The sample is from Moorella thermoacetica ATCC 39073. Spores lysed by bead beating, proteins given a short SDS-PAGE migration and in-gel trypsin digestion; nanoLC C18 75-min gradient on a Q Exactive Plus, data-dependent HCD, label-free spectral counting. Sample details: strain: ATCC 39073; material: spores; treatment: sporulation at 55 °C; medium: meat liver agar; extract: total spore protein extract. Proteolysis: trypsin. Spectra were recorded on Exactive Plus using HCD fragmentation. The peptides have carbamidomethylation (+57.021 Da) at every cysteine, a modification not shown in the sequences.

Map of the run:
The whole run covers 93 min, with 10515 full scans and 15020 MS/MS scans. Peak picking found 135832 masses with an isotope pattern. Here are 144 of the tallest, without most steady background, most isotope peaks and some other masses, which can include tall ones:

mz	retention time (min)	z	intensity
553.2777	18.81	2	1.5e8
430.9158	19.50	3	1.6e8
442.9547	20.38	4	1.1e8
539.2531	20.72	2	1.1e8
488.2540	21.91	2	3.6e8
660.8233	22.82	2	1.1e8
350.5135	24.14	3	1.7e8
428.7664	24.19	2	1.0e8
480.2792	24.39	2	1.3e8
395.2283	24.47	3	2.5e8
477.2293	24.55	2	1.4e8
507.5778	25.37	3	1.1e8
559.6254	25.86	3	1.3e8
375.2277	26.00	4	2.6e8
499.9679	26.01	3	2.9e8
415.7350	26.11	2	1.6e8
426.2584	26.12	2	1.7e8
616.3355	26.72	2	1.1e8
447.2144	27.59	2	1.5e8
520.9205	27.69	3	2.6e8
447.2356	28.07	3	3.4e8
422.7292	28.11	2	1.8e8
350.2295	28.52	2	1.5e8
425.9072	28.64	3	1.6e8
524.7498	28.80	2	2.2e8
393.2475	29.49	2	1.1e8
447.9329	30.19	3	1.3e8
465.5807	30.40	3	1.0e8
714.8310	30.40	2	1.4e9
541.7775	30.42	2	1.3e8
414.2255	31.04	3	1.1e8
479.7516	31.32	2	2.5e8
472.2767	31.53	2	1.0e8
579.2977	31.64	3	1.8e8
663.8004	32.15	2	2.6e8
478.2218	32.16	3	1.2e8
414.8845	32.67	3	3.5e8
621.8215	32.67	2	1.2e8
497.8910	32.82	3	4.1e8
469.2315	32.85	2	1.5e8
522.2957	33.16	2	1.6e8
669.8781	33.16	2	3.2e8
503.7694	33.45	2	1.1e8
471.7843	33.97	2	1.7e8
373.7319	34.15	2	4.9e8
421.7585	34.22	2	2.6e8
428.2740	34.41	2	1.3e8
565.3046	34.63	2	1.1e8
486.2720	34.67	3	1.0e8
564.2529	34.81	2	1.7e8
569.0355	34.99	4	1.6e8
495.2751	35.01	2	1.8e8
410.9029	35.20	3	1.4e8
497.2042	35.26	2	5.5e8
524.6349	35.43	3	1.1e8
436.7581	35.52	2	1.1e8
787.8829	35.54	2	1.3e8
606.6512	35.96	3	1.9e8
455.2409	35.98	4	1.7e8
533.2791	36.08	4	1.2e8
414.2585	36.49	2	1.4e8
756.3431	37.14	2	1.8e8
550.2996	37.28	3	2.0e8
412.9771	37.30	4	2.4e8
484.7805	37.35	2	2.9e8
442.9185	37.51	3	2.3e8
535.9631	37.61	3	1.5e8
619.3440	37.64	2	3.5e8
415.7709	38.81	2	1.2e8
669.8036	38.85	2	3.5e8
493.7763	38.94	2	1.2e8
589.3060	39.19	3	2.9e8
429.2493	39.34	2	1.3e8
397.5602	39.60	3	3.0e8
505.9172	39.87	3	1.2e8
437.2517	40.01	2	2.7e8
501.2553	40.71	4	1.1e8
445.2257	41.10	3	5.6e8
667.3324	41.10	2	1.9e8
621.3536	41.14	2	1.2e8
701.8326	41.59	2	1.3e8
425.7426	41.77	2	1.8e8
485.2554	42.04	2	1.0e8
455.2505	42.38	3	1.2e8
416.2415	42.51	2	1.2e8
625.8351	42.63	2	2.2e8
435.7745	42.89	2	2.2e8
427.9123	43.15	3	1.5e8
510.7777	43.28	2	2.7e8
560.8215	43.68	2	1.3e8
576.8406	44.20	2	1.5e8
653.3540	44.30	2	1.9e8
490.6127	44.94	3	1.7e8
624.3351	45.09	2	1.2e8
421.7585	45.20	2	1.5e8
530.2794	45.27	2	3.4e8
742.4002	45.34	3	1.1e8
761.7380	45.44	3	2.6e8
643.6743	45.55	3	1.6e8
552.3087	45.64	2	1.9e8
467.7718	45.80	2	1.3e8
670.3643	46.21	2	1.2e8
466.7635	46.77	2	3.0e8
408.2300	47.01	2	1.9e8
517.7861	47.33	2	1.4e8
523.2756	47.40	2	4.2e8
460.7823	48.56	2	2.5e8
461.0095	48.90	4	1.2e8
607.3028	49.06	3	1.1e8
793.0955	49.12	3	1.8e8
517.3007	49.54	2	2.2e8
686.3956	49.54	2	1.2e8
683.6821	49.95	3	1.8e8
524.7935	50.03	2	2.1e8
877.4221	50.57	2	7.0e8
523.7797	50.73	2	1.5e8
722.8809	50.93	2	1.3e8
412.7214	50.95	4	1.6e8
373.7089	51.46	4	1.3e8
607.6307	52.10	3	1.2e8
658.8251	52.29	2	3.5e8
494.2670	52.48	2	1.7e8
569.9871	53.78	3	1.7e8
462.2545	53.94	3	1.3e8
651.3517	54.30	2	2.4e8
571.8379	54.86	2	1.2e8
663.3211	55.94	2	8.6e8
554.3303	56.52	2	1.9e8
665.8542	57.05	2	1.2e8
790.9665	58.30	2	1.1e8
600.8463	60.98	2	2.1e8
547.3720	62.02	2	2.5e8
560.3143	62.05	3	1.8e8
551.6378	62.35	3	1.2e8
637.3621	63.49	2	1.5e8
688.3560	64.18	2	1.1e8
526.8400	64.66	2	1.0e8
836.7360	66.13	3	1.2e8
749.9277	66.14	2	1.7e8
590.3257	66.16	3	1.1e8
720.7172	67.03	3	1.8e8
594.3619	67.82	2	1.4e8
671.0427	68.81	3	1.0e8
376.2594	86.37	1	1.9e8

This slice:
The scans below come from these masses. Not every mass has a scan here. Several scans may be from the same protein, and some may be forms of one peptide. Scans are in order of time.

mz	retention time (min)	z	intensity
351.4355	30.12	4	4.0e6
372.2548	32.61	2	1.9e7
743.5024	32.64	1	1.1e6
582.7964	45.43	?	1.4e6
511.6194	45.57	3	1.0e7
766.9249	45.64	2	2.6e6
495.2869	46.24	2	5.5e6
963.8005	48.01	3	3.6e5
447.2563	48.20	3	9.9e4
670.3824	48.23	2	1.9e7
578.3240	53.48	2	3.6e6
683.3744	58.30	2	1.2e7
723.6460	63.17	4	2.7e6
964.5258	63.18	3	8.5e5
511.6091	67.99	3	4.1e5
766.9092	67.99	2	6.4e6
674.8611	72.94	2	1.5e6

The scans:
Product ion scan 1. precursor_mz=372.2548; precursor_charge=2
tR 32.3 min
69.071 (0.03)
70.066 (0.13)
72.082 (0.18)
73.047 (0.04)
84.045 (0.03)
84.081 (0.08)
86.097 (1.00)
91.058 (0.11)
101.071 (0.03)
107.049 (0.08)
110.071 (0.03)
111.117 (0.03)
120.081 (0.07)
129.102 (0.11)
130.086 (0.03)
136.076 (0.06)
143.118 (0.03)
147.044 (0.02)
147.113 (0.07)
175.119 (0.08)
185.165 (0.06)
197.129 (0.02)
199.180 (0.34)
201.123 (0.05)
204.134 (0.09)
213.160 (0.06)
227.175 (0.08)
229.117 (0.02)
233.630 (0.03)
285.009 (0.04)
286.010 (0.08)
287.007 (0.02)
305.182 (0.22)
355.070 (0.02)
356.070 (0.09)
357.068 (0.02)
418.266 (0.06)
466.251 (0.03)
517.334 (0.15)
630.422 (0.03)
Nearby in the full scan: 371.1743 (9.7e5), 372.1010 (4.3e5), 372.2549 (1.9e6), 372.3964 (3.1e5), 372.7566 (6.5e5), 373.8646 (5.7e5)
Matched peaks: 72.082 [V immonium], 84.081 [K-NH3 immonium], 86.097 [L/I immonium], 129.102 [y1-H2O], 130.086 [y1-NH3], 147.113 [y1], 185.165 [internal IV-CO], 199.180 [a2], 201.123 [y4-NH3^2+], 204.134 [y2], 213.160 [internal IV], 227.175 [b2], 305.182 [y3], 418.266 [y4], 517.334 [y5], 630.422 [y6]
Proposed sequence: IIVITGK, 99%
Source protein: Iron-containing alcohol dehydrogenase (Moth_1911, Q2RH78)

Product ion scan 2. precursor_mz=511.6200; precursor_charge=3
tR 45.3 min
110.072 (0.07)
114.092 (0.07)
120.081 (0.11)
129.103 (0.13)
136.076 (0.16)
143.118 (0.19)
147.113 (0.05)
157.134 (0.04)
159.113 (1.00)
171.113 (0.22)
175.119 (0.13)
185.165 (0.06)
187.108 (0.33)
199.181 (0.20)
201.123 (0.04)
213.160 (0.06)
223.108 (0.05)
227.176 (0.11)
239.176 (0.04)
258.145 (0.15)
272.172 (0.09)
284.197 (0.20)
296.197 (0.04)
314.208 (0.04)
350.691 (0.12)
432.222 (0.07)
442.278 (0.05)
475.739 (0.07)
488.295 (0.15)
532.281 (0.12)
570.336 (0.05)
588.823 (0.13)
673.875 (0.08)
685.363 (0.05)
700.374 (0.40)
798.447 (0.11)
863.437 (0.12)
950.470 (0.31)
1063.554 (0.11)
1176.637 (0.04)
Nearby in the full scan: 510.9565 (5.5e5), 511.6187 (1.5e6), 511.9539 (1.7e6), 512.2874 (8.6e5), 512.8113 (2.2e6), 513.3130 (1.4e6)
Matched peaks: 136.076 [Y immonium], 143.118 [internal VA-CO], 159.113 [a2], 171.113 [internal VA], 175.119 [y1], 185.165 [internal VL-CO], 187.108 [b2], 199.181 [internal LL-CO], 201.123 [internal LS], 213.160 [internal VL], 227.176 [internal LL], 258.145 [b3], 284.197 [internal AVL], 296.197 [internal LLS-H2O], 314.208 [internal LLS], 350.691 [y6^2+], 432.222 [y7^2+], 475.739 [y8^2+], 488.295 [y4], 532.281 [y9^2+], 588.823 [y10^2+], 673.875 [y12^2+], 700.374 [y6], 863.437 [y7], 950.470 [y8], 1063.554 [y9], 1176.637 [y10]
Proposed sequence: SVAVLLSYPDKNAR, 99%
Source protein: Iron-containing alcohol dehydrogenase (Moth_1911, Q2RH78)

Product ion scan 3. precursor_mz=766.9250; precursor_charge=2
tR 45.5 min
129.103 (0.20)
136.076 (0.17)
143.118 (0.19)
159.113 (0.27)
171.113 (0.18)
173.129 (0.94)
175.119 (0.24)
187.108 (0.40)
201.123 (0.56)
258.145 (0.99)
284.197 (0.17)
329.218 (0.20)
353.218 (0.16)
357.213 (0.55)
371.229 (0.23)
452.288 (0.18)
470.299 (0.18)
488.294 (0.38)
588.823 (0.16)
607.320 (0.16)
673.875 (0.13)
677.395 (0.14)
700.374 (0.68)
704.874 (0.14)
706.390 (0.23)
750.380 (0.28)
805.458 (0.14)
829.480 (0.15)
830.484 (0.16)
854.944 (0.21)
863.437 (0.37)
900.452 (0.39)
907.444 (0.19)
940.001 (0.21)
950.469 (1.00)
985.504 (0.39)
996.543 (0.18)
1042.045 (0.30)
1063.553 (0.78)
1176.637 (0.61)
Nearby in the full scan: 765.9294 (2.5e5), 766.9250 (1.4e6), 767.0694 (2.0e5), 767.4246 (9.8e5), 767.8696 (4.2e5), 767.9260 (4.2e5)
Same neutral mass as scan 2, at another charge and at about the same time. Shared peaks include scan 2's y4, y6, y7, y8, y9, y10, y10^2+ and y12^2+.
Matched peaks: 136.076 [Y immonium], 143.118 [internal VA-CO], 159.113 [a2], 171.113 [internal VA], 173.129 [internal LS-CO], 175.119 [y1], 187.108 [b2], 201.123 [internal LS], 258.145 [b3], 284.197 [internal AVL], 329.218 [a4], 357.213 [b4], 452.288 [b5-H2O], 470.299 [b5], 488.294 [y4], 588.823 [y10^2+], 673.875 [y12^2+], 700.374 [y6], 863.437 [y7], 950.469 [y8], 1063.553 [y9], 1176.637 [y10]
Proposed sequence: SVAVLLSYPDKNAR, 99%
Source protein: Iron-containing alcohol dehydrogenase (Moth_1911, Q2RH78)

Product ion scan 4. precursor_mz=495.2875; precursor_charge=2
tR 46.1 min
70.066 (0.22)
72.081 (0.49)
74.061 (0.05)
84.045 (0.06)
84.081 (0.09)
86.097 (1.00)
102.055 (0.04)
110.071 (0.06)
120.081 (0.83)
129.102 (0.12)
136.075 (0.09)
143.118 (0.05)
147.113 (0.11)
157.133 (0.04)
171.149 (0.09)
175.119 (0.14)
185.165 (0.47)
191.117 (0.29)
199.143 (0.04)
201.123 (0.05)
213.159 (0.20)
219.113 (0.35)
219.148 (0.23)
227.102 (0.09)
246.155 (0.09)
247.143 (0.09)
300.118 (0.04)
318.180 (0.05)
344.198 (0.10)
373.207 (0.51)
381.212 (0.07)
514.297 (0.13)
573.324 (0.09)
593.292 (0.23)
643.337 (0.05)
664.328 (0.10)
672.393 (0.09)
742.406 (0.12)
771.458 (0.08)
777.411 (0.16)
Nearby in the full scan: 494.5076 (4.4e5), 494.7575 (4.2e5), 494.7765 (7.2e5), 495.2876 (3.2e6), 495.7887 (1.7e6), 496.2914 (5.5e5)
Matched peaks: 70.066 [P immonium], 72.081 [V immonium], 84.045 [E-H2O immonium], 84.081 [K-NH3 immonium], 86.097 [L/I immonium], 102.055 [E immonium], 120.081 [F immonium], 129.102 [y1-H2O], 147.113 [y1], 171.149 [internal VV-CO], 191.117 [a2], 199.143 [internal VV], 201.123 [internal SI], 219.113 [b2], 227.102 [internal PE], 318.180 [b3], 373.207 [y3], 573.324 [y5], 672.393 [y6], 771.458 [y7]
Proposed sequence: FAVVSIPEK, 99%
Source protein: Iron-containing alcohol dehydrogenase (Moth_1911, Q2RH78)

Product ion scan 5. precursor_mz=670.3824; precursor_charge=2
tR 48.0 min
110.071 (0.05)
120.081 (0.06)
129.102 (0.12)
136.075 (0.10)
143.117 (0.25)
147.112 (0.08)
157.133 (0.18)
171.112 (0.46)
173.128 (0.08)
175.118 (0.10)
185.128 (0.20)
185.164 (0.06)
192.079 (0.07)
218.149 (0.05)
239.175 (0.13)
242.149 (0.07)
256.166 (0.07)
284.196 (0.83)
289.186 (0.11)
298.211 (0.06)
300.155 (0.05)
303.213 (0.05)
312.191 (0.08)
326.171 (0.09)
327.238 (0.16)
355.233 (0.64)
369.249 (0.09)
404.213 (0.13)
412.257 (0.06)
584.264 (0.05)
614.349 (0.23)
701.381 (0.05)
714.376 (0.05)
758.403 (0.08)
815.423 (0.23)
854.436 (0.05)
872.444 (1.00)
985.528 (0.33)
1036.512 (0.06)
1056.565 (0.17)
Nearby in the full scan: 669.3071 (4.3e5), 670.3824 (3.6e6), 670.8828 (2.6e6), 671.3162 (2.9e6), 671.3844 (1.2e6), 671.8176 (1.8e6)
Matched peaks: 129.102 [y1-H2O], 143.117 [a2], 147.112 [y1], 157.133 [internal LA-CO], 171.112 [b2], 185.128 [internal LA], 218.149 [y2], 242.149 [internal AIG], 284.196 [b3], 289.186 [y3], 298.211 [internal LAI], 300.155 [internal IDA], 326.171 [internal PID], 327.238 [a4], 355.233 [b4], 404.213 [y4], 614.349 [y6], 701.381 [y7], 758.403 [y8], 815.423 [y9], 854.436 [y10-H2O], 872.444 [y10], 985.528 [y11], 1056.565 [y12]
Proposed sequence: AVLAIGGGSPIDAAK, 99%
Source protein: Iron-containing alcohol dehydrogenase (Moth_1911, Q2RH78)

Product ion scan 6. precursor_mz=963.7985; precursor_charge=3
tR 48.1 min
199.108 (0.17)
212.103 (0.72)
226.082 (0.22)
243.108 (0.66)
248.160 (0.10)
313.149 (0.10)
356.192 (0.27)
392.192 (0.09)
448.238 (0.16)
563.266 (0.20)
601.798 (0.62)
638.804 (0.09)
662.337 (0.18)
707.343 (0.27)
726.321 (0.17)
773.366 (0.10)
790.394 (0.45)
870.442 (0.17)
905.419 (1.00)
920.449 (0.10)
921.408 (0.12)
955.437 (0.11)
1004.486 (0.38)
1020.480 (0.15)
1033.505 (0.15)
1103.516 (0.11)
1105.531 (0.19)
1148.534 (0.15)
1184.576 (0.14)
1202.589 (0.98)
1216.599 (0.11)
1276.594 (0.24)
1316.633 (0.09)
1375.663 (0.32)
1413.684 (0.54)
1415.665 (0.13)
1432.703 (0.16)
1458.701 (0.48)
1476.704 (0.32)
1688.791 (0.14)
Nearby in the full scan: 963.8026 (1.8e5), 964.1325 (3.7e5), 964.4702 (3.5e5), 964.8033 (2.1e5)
Matched peaks: 199.108 [internal TP], 212.103 [internal PN], 226.082 [b2-NH3], 243.108 [b2], 248.160 [y2], 313.149 [internal TPN], 356.192 [b3], 448.238 [y4], 563.266 [y5], 601.798 [y11^2+], 638.804 [b10^2+], 662.337 [y6], 707.343 [y13^2+], 773.366 [y7-NH3], 790.394 [y7], 870.442 [b7], 905.419 [y8], 1004.486 [y9], 1033.505 [b8], 1105.531 [y10], 1148.534 [b9], 1184.576 [y11-H2O], 1202.589 [y11], 1276.594 [b10], 1316.633 [y12], 1375.663 [b11], 1413.684 [y13], 1458.701 [b12-H2O], 1476.704 [b12]
Proposed sequence: NQITYIHYDQVTPNPTVDQVDEATK, 99%
Source protein: Iron-containing alcohol dehydrogenase (Moth_1911, Q2RH78)

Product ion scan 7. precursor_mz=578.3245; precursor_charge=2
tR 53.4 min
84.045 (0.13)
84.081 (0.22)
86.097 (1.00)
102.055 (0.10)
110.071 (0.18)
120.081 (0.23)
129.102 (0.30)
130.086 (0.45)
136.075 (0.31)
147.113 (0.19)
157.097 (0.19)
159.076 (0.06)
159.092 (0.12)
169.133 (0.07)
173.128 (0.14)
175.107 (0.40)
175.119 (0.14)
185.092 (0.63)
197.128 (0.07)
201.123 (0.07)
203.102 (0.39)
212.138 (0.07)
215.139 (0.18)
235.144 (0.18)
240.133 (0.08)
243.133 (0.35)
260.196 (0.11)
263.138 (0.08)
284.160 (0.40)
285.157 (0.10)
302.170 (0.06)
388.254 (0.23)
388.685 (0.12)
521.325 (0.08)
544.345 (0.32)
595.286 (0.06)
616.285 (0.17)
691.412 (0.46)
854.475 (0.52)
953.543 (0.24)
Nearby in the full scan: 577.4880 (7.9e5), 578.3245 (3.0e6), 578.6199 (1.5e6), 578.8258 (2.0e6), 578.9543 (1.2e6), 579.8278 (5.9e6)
Matched peaks: 84.081 [K-NH3 immonium], 86.097 [L/I immonium], 120.081 [F immonium], 129.102 [y1-H2O], 130.086 [y1-NH3], 136.075 [Y immonium], 147.113 [y1], 157.097 [internal GV], 173.128 [internal TV-CO], 175.107 [a2], 185.092 [b2-H2O], 201.123 [internal TV], 203.102 [b2], 235.144 [internal VY-CO], 260.196 [y2], 263.138 [internal VY], 284.160 [b3-H2O], 285.157 [internal GVGA], 302.170 [b3], 388.254 [y4], 544.345 [y6], 691.412 [y7], 854.475 [y8], 953.543 [y9]
Proposed sequence: TTVYFGVGAIK, 99%
Source protein: Iron-containing alcohol dehydrogenase (Moth_1911, Q2RH78)

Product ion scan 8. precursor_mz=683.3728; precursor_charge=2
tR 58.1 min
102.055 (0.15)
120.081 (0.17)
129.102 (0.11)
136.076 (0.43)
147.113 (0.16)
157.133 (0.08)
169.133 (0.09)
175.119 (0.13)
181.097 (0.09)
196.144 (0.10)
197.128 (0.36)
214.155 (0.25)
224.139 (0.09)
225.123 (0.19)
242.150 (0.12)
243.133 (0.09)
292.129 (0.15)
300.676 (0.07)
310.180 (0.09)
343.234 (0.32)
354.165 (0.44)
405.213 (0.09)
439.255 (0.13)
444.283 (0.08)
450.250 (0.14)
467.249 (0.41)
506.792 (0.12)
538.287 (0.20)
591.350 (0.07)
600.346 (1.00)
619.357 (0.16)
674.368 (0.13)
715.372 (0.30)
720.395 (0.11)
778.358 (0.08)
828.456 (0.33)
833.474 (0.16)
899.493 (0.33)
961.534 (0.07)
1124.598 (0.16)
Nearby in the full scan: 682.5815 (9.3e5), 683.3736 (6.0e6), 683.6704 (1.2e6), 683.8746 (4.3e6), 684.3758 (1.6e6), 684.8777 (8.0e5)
Matched peaks: 102.055 [E immonium], 120.081 [F immonium], 129.102 [y1-H2O], 136.076 [Y immonium], 147.113 [y1], 214.155 [a2], 224.139 [b2-H2O], 225.123 [b2-NH3], 242.150 [b2], 343.234 [y3], 405.213 [b3], 444.283 [y4], 591.350 [y5], 674.368 [prec-H2O^2+], 720.395 [y6], 833.474 [y7], 961.534 [y8], 1124.598 [y9]
Proposed sequence: QLYQLEFTPVK, 99%
Source protein: Iron-containing alcohol dehydrogenase (Moth_1911, Q2RH78)

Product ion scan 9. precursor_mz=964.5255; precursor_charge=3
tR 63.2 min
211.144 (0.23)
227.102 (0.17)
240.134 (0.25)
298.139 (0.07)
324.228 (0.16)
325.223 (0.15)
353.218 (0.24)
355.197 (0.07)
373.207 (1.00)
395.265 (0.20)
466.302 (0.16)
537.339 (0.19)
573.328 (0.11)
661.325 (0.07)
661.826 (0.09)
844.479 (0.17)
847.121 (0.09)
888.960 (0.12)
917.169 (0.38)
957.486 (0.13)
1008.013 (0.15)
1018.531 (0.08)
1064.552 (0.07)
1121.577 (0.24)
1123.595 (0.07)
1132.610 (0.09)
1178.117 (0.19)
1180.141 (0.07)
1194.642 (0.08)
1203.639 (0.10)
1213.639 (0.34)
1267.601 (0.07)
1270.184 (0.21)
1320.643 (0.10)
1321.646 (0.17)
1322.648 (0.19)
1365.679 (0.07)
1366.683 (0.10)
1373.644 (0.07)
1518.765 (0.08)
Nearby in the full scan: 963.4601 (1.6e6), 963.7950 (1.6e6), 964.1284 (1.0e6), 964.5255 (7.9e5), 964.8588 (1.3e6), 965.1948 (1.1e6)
Matched peaks: 211.144 [internal PI], 227.102 [internal PE], 240.134 [b3], 324.228 [internal PII], 325.223 [a4], 353.218 [b4], 355.197 [y3-H2O], 373.207 [y3], 395.265 [internal APII], 466.302 [b5], 537.339 [b6], 573.328 [y5], 888.960 [y17^2+], 917.169 [y26^3+], 957.486 [y18^2+], 1008.013 [y19^2+], 1064.552 [y20^2+], 1121.577 [y21^2+], 1178.117 [y22^2+], 1194.642 [b24-H2O^2+], 1203.639 [b24^2+], 1213.639 [y23^2+], 1270.184 [y24^2+]
Proposed sequence: AAPIIAINLTHGTGTEADRFAVVSIPEK, 90%
Source protein: Iron-containing alcohol dehydrogenase (Moth_1911, Q2RH78)

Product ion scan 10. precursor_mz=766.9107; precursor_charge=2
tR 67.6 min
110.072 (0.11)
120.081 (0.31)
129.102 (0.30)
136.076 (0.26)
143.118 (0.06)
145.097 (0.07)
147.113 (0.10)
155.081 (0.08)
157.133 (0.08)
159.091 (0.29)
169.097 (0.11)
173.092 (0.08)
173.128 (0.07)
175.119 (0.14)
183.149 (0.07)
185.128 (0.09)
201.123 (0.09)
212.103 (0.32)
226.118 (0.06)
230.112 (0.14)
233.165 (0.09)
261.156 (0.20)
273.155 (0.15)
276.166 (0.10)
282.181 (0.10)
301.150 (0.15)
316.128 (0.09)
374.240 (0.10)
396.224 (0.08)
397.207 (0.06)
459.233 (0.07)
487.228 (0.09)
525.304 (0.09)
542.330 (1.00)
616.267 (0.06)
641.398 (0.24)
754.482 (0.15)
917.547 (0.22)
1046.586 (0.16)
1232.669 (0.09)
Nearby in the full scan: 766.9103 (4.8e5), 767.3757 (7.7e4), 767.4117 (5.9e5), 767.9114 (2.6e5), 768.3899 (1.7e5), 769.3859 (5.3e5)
Matched peaks: 129.102 [y1-H2O], 136.076 [Y immonium], 145.097 [a2], 147.113 [y1], 155.081 [b2-H2O], 157.133 [internal AL-CO], 159.091 [W immonium], 169.097 [internal PA], 173.092 [b2], 185.128 [internal AL], 212.103 [b3-H2O], 230.112 [b3], 261.156 [y2], 273.155 [a4], 282.181 [internal PAL], 301.150 [b4], 316.128 [internal WE], 374.240 [y3], 396.224 [internal PALN], 459.233 [a5], 487.228 [b5], 525.304 [y5-NH3], 542.330 [y5], 616.267 [b6], 641.398 [y6], 754.482 [y7], 917.547 [y8], 1046.586 [y9], 1232.669 [y10]
Proposed sequence: ATGAWEYIVPALNK, 99%
Source protein: Iron-containing alcohol dehydrogenase (Moth_1911, Q2RH78)

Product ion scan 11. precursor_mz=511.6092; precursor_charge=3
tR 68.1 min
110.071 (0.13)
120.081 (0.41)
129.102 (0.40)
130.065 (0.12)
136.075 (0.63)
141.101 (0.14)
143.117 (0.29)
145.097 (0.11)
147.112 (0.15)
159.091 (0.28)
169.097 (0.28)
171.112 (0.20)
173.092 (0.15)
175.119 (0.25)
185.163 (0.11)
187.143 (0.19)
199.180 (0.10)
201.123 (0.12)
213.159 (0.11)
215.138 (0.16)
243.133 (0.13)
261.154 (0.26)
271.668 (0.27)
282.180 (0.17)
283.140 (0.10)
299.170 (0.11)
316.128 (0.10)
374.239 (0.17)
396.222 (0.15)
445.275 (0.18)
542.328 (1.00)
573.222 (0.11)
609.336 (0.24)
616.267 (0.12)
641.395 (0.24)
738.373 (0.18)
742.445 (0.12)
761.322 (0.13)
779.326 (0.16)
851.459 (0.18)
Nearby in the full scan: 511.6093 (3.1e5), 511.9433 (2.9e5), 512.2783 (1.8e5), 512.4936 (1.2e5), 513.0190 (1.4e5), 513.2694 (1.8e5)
The same neutral mass as scan 10, in a different charge state and at about the same time. Shared peaks include scan 10's b2, b6, y1, y2, y3, y5 and y6.
Matched peaks: 129.102 [y1-H2O], 136.075 [Y immonium], 141.101 [internal PA-CO], 145.097 [a2], 147.112 [y1], 159.091 [W immonium], 169.097 [internal PA], 173.092 [b2], 185.163 [internal IV-CO], 213.159 [internal IV], 261.154 [y2], 271.668 [y5^2+], 282.180 [internal PAL], 283.140 [b4-H2O], 299.170 [internal ALN], 316.128 [internal WE], 374.239 [y3], 396.222 [internal PALN], 445.275 [y4], 542.328 [y5], 616.267 [b6], 641.395 [y6], 761.322 [b7-H2O], 779.326 [b7]
Proposed sequence: ATGAWEYIVPALNK, 99%
Source protein: Iron-containing alcohol dehydrogenase (Moth_1911, Q2RH78)

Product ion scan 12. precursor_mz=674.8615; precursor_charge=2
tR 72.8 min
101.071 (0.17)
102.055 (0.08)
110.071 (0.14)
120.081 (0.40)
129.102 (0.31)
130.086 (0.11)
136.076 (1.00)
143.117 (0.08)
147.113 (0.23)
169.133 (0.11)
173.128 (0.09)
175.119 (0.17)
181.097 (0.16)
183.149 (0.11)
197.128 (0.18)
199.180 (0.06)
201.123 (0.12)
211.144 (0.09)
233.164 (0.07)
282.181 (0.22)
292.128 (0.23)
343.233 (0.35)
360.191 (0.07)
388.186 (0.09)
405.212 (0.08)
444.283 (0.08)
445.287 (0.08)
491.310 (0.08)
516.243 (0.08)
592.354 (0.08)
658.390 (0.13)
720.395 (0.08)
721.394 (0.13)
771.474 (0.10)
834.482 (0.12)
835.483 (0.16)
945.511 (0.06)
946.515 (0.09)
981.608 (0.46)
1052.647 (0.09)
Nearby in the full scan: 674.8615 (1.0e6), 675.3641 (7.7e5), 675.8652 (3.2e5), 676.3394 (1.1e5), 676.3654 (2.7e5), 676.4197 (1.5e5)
Compared with scan 8, this peptide measures about 17.02 Da lighter. Recurring here: that scan's y1, y3, y4 and y6. Moved by the same mass: that scan's b3 to 388.186.
Matched peaks: 101.071 [Q immonium], 102.055 [E immonium], 120.081 [F immonium], 129.102 [y1-H2O], 130.086 [y1-NH3], 136.076 [Y immonium], 147.113 [y1], 197.128 [a2], 292.128 [internal YQ], 343.233 [y3], 360.191 [a3], 388.186 [b3], 405.212 [internal LYQ], 444.283 [y4], 516.243 [b4], 720.395 [y6]
Proposed sequence: [Gln->pyro-Glu]-QLYQLEFTPVK, 99%
Source protein: Iron-containing alcohol dehydrogenase (Moth_1911, Q2RH78)

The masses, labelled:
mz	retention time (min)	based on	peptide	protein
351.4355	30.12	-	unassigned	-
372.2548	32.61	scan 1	IIVITGK	Iron-containing alcohol dehydrogenase (Q2RH78)
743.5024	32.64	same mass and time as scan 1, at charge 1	IIVITGK	Iron-containing alcohol dehydrogenase (Q2RH78)
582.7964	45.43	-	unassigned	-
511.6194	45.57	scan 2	SVAVLLSYPDKNAR	Iron-containing alcohol dehydrogenase (Q2RH78)
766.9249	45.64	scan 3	SVAVLLSYPDKNAR	Iron-containing alcohol dehydrogenase (Q2RH78)
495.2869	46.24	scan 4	FAVVSIPEK	Iron-containing alcohol dehydrogenase (Q2RH78)
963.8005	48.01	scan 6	NQITYIHYDQVTPNPTVDQVDEATK	Iron-containing alcohol dehydrogenase (Q2RH78)
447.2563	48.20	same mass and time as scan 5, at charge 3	AVLAIGGGSPIDAAK	Iron-containing alcohol dehydrogenase (Q2RH78)
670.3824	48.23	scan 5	AVLAIGGGSPIDAAK	Iron-containing alcohol dehydrogenase (Q2RH78)
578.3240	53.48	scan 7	TTVYFGVGAIK	Iron-containing alcohol dehydrogenase (Q2RH78)
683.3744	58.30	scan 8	QLYQLEFTPVK	Iron-containing alcohol dehydrogenase (Q2RH78)
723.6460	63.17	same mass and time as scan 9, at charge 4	AAPIIAINLTHGTGTEADRFAVVSIPEK	Iron-containing alcohol dehydrogenase (Q2RH78)
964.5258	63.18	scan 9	AAPIIAINLTHGTGTEADRFAVVSIPEK	Iron-containing alcohol dehydrogenase (Q2RH78)
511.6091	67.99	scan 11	ATGAWEYIVPALNK	Iron-containing alcohol dehydrogenase (Q2RH78)
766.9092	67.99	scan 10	ATGAWEYIVPALNK	Iron-containing alcohol dehydrogenase (Q2RH78)
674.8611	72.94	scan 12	[Gln->pyro-Glu]-QLYQLEFTPVK	Iron-containing alcohol dehydrogenase (Q2RH78)

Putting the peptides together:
- Scans 1, 2, 3, 4, 5, 6, 7, 8, 9, 10, 11 and 12: 9 peptides of Iron-containing alcohol dehydrogenase (Moth_1911, Q2RH78). These scans cover residues 18-28, 45-51, 56-94 and 103-170 of its 399 residues.